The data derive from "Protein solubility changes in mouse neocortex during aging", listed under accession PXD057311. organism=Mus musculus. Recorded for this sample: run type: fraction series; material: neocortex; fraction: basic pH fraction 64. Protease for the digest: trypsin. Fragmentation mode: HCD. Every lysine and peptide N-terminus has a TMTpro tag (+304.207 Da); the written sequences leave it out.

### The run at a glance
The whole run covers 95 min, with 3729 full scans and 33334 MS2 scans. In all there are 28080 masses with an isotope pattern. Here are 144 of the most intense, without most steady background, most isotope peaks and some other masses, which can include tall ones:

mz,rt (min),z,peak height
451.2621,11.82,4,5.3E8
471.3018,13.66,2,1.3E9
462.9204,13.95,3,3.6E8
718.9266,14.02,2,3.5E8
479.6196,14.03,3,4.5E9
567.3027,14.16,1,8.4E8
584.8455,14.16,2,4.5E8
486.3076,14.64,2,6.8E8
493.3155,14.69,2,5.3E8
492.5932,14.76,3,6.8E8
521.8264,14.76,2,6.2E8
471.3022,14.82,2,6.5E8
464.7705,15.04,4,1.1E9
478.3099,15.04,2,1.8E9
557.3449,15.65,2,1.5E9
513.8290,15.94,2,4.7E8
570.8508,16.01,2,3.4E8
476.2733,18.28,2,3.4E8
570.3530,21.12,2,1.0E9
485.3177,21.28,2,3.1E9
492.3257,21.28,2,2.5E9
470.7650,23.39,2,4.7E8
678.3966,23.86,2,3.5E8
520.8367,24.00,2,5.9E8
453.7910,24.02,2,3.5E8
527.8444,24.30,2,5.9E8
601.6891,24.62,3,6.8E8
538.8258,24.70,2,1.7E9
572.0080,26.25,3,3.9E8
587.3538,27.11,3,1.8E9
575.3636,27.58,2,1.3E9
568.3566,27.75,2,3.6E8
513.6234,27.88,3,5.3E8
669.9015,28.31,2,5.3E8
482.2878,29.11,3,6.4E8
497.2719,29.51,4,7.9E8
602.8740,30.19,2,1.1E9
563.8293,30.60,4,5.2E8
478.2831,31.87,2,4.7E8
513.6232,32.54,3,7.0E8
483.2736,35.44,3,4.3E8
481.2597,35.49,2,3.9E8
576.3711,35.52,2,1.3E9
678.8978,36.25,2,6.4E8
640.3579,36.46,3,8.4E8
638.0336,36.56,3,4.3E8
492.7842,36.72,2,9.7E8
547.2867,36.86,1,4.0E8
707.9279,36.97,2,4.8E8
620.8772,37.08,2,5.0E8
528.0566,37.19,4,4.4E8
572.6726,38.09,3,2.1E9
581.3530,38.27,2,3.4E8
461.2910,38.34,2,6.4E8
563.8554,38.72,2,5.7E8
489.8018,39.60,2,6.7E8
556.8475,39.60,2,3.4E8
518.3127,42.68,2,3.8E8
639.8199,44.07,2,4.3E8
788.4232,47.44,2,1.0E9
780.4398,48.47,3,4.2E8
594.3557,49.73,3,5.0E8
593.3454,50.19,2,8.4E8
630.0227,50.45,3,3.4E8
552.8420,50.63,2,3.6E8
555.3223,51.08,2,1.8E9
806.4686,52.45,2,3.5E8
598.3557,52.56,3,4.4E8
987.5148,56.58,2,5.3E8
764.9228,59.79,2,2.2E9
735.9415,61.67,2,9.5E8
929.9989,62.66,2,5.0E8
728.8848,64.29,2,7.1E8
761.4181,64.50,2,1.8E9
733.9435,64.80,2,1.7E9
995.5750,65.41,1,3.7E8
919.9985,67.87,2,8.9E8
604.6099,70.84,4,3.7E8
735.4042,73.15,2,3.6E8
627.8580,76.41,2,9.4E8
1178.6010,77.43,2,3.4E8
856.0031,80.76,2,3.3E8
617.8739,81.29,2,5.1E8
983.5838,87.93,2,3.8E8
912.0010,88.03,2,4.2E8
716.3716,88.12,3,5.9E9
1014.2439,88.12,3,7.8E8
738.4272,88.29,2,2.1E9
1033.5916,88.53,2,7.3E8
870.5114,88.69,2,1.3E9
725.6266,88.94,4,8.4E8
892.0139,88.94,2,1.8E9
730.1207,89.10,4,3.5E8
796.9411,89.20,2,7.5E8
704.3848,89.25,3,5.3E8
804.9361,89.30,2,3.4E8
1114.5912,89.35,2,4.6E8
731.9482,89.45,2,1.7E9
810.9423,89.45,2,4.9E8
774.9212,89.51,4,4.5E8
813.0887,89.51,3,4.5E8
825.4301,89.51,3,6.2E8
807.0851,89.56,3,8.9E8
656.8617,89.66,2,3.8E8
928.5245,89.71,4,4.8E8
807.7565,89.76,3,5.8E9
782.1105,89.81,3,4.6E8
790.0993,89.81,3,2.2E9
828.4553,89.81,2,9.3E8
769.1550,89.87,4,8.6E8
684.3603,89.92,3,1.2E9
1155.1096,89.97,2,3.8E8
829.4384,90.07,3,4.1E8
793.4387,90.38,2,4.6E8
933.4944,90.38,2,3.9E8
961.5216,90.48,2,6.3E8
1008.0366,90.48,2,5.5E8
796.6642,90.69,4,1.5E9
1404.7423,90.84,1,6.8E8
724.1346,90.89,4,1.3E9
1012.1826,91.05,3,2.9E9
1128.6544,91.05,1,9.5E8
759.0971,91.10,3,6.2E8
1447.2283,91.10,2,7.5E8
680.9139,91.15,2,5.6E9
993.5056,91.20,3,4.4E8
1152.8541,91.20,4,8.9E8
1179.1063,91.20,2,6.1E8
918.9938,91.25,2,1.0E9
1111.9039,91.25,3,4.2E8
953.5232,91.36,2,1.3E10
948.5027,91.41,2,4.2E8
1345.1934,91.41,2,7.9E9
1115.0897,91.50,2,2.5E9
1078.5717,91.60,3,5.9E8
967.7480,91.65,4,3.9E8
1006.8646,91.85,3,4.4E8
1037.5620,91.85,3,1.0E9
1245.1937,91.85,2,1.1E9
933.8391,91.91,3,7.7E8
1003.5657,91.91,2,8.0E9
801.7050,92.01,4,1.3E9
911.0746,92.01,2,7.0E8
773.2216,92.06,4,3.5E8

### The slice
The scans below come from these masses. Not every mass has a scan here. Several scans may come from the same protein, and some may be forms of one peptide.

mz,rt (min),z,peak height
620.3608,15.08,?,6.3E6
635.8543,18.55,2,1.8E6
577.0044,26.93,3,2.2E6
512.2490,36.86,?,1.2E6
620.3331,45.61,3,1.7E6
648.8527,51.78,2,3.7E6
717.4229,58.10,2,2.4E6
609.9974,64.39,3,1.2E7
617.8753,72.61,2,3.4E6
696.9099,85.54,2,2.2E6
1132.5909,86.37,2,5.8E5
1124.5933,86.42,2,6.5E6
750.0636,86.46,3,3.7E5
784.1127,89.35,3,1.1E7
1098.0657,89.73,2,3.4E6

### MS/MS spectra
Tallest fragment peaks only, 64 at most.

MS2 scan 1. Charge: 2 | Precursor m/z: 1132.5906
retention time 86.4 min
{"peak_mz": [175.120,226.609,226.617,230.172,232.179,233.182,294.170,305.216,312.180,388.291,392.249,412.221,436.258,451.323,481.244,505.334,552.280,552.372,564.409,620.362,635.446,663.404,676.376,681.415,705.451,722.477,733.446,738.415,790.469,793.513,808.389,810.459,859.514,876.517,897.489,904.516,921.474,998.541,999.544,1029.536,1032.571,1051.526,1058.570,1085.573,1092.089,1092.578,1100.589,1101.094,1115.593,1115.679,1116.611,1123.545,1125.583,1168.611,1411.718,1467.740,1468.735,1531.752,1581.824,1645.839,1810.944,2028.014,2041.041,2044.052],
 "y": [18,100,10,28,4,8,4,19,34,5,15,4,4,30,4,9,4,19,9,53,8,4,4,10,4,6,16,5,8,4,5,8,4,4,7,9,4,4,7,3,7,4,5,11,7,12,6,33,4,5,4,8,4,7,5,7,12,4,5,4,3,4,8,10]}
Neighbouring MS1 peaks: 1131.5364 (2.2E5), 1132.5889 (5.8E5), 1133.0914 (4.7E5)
Peak identities:
451.323 → y1 +K
552.372 → y2 +T
681.415 → y3 +E
810.459 → y4 +E
897.489 → y5 +S
998.541 → y6 +T
1085.573 → y7 +S
392.249 → b1 +S
505.334 → b2 +L
620.362 → b3 +D
733.446 → b4 +I
790.469 → b5 +G
904.516 → b6 +N
1032.571 → b7 +Q
663.404 → y3-H2O
1168.611 → y8-CH4SO
1467.740 → y11-CH4SO
705.451 → a4
876.517 → a6
1100.589 → precursor-CH4SO++
305.216 → tag ion
1468.735 → y11-CH4SO isotope
Likeliest peptide: SLDIGNQM[Oxidation]STSEETK - 99%

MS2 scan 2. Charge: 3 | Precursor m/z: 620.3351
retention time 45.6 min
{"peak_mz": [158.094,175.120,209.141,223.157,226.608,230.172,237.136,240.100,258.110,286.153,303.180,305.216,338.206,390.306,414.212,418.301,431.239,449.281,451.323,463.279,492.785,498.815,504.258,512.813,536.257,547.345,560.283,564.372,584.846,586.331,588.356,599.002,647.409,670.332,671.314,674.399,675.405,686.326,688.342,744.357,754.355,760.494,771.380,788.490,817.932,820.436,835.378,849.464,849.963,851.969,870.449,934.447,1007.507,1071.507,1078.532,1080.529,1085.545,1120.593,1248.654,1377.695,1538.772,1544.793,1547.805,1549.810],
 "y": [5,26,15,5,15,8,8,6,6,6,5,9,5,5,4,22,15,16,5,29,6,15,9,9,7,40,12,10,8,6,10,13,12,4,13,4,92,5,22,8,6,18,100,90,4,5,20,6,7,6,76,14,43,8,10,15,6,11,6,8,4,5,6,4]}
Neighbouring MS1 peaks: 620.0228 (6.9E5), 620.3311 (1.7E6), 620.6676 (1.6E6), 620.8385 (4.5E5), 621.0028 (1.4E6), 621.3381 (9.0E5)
Peak identities:
175.120 → y1 +R
303.180 → y2 +Q
431.239 → y3 +Q
560.283 → y4 +E
688.342 → y5 +Q
835.378 → y6 +M[Oxidation]
934.447 → y7 +V
1071.507 → y8 +H
536.257 → y8++
418.301 → b1 +L
547.345 → b2 +E
675.405 → b3 +Q
788.490 → b4 +L
463.279 → b5++ +H
512.813 → b6++ +V
586.331 → b7++ +M[Oxidation]
158.094 → y1-NH3
286.153 → y2-NH3
414.212 → y3-NH3
670.332 → y5-H2O
671.314 → y5-NH3
771.380 → y6-CH4SO
870.449 → y7-CH4SO
1007.507 → y8-CH4SO
504.258 → y8-CH4SO++
1120.593 → y9-CH4SO
1248.654 → y10-CH4SO
1377.695 → y11-CH4SO
390.306 → a1
647.409 → a3
760.494 → a4
599.002 → precursor-CH4SO+++
209.141 → int(HV-CO)
237.136 → int(HV)
240.100 → int(EQ-H2O)
258.110 → int(EQ)
305.216 → tag ion
Likeliest peptide: LEQLHVM[Oxidation]QEQQR - 99%

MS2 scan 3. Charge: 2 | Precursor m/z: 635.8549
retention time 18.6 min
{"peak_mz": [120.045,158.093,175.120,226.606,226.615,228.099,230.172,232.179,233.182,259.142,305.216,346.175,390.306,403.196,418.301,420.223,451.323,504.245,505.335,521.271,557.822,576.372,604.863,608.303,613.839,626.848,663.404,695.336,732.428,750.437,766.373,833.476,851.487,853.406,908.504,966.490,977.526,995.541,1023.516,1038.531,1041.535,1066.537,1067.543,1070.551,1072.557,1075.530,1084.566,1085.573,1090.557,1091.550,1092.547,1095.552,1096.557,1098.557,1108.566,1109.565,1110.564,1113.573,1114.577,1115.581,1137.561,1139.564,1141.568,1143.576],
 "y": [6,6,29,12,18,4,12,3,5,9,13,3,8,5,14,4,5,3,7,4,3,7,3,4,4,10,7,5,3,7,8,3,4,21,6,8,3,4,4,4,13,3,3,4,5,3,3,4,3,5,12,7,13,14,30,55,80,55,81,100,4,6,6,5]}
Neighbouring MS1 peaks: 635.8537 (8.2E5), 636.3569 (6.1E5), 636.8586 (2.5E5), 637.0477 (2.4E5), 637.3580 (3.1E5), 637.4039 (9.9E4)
Peak identities:
175.120 → y1 +R
420.223 → y4 +GST
521.271 → y5 +T
608.303 → y6 +S
695.336 → y7 +S
766.373 → y8 +A
853.406 → y9 +S
418.301 → b1 +L
505.335 → b2 +S
576.372 → b3 +A
663.404 → b4 +S
750.437 → b5 +S
851.487 → b6 +T
908.504 → b7 +G
995.541 → b8 +S
158.093 → y1-NH3
259.142 → y2-NH3
346.175 → y3-NH3
403.196 → y4-NH3
504.245 → y5-NH3
732.428 → b5-H2O
833.476 → b6-H2O
977.526 → b8-H2O
390.306 → a1
626.848 → precursor-H2O++
305.216 → tag ion
Likeliest peptide: LSASSTGSTR - 99%

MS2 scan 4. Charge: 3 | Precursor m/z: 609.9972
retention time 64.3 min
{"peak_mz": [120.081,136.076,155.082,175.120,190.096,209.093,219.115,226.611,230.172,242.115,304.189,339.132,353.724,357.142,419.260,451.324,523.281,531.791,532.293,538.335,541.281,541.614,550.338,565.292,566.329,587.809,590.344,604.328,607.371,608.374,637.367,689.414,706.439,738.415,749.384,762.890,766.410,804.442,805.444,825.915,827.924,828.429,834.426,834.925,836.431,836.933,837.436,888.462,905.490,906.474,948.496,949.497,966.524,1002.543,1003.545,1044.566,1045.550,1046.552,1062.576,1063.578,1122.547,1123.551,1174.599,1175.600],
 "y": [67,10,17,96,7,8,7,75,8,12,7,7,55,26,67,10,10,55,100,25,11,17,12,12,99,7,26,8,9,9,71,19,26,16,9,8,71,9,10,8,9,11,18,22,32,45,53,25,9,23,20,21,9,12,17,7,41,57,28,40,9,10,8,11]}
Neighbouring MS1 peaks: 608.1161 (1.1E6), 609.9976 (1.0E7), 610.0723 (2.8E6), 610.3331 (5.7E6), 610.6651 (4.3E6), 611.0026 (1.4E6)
Peak identities:
175.120 → y1 +R
607.371 → y4 +YLR
304.189 → y4++
706.439 → y5 +V
353.724 → y5++
1062.576 → y9
531.791 → y9++
419.260 → b1 +N
566.329 → b2 +F
637.367 → b3 +A
766.410 → b4 +E
1122.547 → b8
590.344 → y4-NH3
689.414 → y5-NH3
804.442 → y6-NH3
948.496 → y8-NH3
1044.566 → y9-H2O
1045.550 → y9-NH3
523.281 → y9-NH3++
1174.599 → y10-NH3
749.384 → b4-NH3
538.335 → a2
738.415 → a4
155.082 → int(PG)
219.115 → int(FA)
242.115 → int(PGS)
357.142 → int(PGSD)
120.081 → imm F
136.076 → imm Y
949.497 → y8-NH3 isotope
1123.551 → b8 isotope
1175.600 → y10-NH3 isotope
Likeliest peptide: NFAEPGSDVYLRR - 99%

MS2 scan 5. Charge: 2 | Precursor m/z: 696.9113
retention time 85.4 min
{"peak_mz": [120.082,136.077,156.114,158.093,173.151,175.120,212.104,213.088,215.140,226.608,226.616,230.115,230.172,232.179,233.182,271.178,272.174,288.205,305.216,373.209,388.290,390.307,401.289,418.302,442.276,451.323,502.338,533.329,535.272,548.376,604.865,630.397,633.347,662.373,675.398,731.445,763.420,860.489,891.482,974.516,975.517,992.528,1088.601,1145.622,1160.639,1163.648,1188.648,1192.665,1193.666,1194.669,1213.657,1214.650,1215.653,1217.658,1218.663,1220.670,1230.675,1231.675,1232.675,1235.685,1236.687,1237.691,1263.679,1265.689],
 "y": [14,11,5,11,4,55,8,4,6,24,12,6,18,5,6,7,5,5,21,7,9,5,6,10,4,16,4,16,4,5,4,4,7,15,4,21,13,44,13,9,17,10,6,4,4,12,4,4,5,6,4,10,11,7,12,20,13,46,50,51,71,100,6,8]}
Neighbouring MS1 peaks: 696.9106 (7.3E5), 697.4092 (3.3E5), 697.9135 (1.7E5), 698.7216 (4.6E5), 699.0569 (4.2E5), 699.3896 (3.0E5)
Peak identities:
175.120 → y1 +R
288.205 → y2 +L
401.289 → y3 +L
502.338 → y4 +T
630.397 → y5 +Q
731.445 → y6 +T
860.489 → y7 +E
975.517 → y8 +D
418.302 → b1 +L
533.329 → b2 +D
662.373 → b3 +E
763.420 → b4 +T
891.482 → b5 +Q
992.528 → b6 +T
158.093 → y1-NH3
271.178 → y2-NH3
974.516 → b6-H2O
390.307 → a1
305.216 → tag ion
Likeliest peptide: LDETQTLLR - 99%

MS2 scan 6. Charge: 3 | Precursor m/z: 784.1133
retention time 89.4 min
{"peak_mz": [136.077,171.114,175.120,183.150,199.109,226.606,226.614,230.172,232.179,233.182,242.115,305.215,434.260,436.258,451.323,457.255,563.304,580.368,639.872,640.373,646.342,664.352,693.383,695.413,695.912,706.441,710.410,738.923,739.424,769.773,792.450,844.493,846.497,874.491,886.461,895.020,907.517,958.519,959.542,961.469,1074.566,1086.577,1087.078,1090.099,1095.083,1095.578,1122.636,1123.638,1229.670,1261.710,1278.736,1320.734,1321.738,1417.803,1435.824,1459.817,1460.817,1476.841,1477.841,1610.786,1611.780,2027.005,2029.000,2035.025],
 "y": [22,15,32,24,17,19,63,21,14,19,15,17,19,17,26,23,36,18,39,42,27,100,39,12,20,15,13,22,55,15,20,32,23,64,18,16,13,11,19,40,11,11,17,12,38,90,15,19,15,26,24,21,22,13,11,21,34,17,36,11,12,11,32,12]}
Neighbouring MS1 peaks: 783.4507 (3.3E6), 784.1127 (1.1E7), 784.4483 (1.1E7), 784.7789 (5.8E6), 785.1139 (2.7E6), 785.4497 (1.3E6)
Peak identities:
175.120 → y1 +R
457.255 → y4 +PQG
710.410 → y6 +PR
1278.736 → y12
639.872 → y12++
1476.841 → y14 +PT
738.923 → y14++
434.260 → b1 +E
563.304 → b2 +E
664.352 → b3 +T
874.491 → b5 +PI
693.383 → y6-NH3
907.517 → y8-NH3
1261.710 → y12-NH3
1459.817 → y14-NH3
646.342 → b3-H2O
846.497 → a5
242.115 → int(PGS)
305.215 → tag ion
640.373 → y12++ isotope
1460.817 → y14-NH3 isotope
Likeliest peptide: EETPIPTPGSITIPRPQGR - 90%

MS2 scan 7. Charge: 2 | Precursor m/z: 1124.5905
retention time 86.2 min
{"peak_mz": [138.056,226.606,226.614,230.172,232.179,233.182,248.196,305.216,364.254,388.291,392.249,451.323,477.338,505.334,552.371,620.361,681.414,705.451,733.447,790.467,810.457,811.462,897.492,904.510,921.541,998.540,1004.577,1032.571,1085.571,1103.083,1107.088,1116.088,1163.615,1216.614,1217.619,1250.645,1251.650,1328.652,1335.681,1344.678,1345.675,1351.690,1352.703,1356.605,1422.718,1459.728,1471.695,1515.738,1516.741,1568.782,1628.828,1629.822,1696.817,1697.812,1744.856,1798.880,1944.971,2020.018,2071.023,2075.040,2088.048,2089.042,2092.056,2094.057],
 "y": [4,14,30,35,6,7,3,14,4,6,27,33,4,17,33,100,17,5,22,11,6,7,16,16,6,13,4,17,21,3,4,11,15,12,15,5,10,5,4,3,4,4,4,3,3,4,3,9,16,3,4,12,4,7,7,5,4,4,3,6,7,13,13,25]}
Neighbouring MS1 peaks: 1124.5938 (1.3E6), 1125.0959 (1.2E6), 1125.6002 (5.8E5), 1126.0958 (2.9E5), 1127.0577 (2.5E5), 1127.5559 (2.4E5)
Compared with scan 1, the neutral mass is about 16.00 Da lighter. Recurring here: scan 1's b7, y1, y2, y3, y4, y5, y6 and y7.
Peak identities:
451.323 → y1 +K
552.371 → y2 +T
681.414 → y3 +E
810.457 → y4 +E
897.492 → y5 +S
998.540 → y6 +T
1085.571 → y7 +S
1216.614 → y8 +M
1344.678 → y9 +Q
1515.738 → y11 +GN
1628.828 → y12 +I
392.249 → b1 +S
505.334 → b2 +L
620.361 → b3 +D
733.447 → b4 +I
790.467 → b5 +G
904.510 → b6 +N
1032.571 → b7 +Q
1163.615 → b8 +M
1250.645 → b9 +S
1351.690 → b10 +T
1696.817 → b13 +SEE
364.254 → a1
477.338 → a2
705.451 → a4
1004.577 → a7
1116.088 → precursor-NH3++
305.216 → tag ion
811.462 → y4 isotope
1217.619 → y8 isotope
1345.675 → y9 isotope
1352.703 → b10 isotope
1516.741 → y11 isotope
Likeliest peptide: SLDIGNQMSTSEETK - 99%

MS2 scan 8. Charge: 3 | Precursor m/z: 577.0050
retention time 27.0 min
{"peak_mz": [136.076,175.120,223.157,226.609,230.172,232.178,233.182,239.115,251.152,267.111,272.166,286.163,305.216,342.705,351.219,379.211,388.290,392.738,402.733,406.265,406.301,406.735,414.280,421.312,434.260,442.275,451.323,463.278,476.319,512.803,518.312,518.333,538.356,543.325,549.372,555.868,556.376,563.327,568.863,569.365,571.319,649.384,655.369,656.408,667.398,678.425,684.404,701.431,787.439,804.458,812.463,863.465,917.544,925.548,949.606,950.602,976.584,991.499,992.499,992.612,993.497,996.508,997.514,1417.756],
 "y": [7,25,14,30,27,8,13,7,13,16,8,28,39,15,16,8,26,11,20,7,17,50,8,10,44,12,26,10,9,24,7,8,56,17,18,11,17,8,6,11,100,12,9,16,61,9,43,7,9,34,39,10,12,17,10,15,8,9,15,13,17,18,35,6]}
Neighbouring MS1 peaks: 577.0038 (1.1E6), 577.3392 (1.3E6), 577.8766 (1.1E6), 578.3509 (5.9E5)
Peak identities:
451.323 → y1 +K
538.356 → y2 +S
667.398 → y3 +E
804.458 → y4 +H
402.733 → y4++
917.544 → y5 +L
434.260 → b1 +E
571.319 → b2 +H
286.163 → b2++
684.404 → b3 +I
342.705 → b3++
812.463 → b4 +Q
406.735 → b4++
925.548 → b5 +L
463.278 → b5++
649.384 → y3-H2O
787.439 → y4-NH3
406.265 → a1
543.325 → a2
656.408 → a3
223.157 → int(HI-CO)
239.115 → int(HE-CO)
251.152 → int(HI)
267.111 → int(HE)
379.211 → int(HIQ)
305.216 → tag ion
Likeliest peptide: EHIQLHESK - 99%

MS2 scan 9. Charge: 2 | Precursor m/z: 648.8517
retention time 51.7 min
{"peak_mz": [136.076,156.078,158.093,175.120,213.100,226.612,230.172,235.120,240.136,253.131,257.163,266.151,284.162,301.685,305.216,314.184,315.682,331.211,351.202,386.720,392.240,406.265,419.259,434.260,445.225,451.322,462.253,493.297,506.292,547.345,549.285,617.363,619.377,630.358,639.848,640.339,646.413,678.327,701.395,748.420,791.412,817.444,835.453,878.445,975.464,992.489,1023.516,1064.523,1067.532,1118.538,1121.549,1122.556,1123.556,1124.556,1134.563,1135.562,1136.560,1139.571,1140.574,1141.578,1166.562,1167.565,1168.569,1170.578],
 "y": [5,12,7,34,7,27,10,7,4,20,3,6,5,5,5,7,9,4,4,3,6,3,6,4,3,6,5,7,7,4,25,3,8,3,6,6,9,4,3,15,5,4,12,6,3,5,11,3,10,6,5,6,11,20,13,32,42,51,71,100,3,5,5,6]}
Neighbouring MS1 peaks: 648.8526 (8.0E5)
Peak identities:
175.120 → y1 +R
331.211 → y3 +GV
462.253 → y4 +M
549.285 → y5 +S
678.327 → y6 +E
791.412 → y7 +L
878.445 → y8 +S
419.259 → b1 +N
506.292 → b2 +S
619.377 → b3 +L
748.420 → b4 +E
835.453 → b5 +S
1023.516 → b7 +MG
158.093 → y1-NH3
257.163 → y2-NH3
314.184 → y3-NH3
445.225 → y4-NH3
817.444 → b5-H2O
639.848 → precursor-H2O++
640.339 → precursor-NH3++
305.216 → tag ion
Likeliest peptide: NSLESMGVR - 99%

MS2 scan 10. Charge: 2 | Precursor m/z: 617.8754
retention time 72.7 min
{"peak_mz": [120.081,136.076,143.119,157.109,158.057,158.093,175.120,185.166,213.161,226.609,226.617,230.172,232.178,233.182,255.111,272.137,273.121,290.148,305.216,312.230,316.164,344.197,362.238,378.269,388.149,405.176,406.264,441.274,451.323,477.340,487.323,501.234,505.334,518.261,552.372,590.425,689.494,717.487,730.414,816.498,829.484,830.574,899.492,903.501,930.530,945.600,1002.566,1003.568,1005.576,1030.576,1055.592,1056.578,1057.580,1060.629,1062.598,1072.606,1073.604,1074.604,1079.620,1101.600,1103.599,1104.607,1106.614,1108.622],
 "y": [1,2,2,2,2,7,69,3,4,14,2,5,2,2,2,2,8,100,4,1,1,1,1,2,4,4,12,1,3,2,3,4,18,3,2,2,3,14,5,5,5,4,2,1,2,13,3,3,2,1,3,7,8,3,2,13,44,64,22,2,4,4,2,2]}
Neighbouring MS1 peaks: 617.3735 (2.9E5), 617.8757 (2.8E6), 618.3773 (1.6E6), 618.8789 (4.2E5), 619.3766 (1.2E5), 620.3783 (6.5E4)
Peak identities:
175.120 → y1 +R
290.148 → y2 +D
405.176 → y3 +D
518.261 → y4 +L
730.414 → y6 +IV
829.484 → y7 +V
406.264 → b1 +T
505.334 → b2 +V
717.487 → b4 +IV
830.574 → b5 +L
945.600 → b6 +D
1060.629 → b7 +D
157.109 → y1-H2O
158.093 → y1-NH3
272.137 → y2-H2O
273.121 → y2-NH3
388.149 → y3-NH3
501.234 → y4-NH3
487.323 → b2-H2O
378.269 → a1
477.340 → a2
590.425 → a3
689.494 → a4
185.166 → int(VI-CO)
213.161 → int(VI)
312.230 → int(VIV)
441.274 → int(IVLD)
305.216 → tag ion
Likeliest peptide: TVIVLDDR - 99%

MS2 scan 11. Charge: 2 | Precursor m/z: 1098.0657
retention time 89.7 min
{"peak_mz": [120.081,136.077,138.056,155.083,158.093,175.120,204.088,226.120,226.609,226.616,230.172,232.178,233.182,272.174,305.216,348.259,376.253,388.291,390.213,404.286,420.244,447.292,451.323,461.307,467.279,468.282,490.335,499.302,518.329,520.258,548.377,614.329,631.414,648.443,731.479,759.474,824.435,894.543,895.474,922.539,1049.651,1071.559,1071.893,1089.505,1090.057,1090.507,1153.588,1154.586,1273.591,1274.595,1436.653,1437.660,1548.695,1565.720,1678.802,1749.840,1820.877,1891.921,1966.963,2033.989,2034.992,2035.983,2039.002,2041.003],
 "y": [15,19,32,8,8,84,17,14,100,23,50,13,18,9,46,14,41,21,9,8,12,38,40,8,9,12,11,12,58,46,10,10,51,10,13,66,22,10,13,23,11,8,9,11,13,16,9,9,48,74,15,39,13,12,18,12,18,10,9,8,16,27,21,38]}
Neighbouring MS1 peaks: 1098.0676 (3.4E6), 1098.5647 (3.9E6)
Peak identities:
175.120 → y1 +R
520.258 → y4 +MVD
1089.505 → y10
1273.591 → y12 +PS
1436.653 → y13 +Y
376.253 → b1 +A
447.292 → b2 +A
518.329 → b3 +A
631.414 → b4 +L
759.474 → b5 +Q
922.539 → b6 +Y
158.093 → y1-NH3
348.259 → a1
490.335 → a3
731.479 → a5
894.543 → a6
136.077 → imm Y
305.216 → tag ion
1274.595 → y12 isotope
Likeliest peptide: AAALQYPSPSAAQDMVDR - 99%

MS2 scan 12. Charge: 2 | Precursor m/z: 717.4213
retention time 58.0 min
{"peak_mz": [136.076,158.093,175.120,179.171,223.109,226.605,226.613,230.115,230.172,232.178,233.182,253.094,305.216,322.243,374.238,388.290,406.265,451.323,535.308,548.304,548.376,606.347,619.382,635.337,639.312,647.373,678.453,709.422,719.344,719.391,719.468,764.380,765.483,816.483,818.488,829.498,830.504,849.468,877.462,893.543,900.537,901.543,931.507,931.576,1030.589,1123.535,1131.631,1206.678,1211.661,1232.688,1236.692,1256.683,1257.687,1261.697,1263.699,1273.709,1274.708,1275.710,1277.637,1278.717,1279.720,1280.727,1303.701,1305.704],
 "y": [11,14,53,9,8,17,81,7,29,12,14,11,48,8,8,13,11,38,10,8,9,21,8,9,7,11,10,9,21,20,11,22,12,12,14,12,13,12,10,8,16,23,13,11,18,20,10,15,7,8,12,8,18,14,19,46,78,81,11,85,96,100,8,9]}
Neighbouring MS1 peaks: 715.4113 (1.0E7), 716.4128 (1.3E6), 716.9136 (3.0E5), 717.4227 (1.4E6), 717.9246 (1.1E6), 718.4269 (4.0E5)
Peak identities:
175.120 → y1 +R
406.265 → b1 +T
535.308 → b2 +E
606.347 → b3 +A
816.483 → b5 +PL
158.093 → y1-NH3
305.216 → tag ion
Likeliest peptide: TEAPLLTQTR - 90%

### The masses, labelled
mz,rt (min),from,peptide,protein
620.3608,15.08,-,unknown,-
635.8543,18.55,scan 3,LSASSTGSTR,Bcar1
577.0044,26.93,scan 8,EHIQLHESK,Agl
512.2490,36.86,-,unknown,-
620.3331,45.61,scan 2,LEQLHVM[Oxidation]QEQQR,Scyl2
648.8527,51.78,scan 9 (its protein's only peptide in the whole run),NSLESMGVR,Ecpas (rests on one peptide)
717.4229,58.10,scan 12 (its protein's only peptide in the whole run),TEAPLLTQTR,Scnm1 (rests on one peptide)
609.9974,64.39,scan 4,NFAEPGSDVYLRR,Agl
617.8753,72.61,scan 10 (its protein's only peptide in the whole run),TVIVLDDR,Tmem132b (rests on one peptide)
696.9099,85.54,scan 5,LDETQTLLR,Dctn1
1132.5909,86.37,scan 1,SLDIGNQM[Oxidation]STSEETK,Scyl2
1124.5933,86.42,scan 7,SLDIGNQMSTSEETK,Scyl2
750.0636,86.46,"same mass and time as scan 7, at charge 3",SLDIGNQMSTSEETK,Scyl2
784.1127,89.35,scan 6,EETPIPTPGSITIPRPQGR,Dennd1a
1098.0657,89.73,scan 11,AAALQYPSPSAAQDMVDR,Bcar1

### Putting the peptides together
- Scans 1, 2 and 7: 2 peptides of SCY1-like protein 2 (Scyl2, Q8CFE4). These scans cover residues 610-636 of its 930 residues.
- Scans 3 and 11: 2 peptides of Breast cancer anti-estrogen resistance protein 1 (Bcar1, Q61140). These scans cover residues 431-440 and 836-853 of its 874 residues.
- Scans 4 and 8: 2 peptides of Glycogen debranching enzyme (Agl, F8VPN4). These scans cover residues 470-482 and 808-816 of its 1532 residues.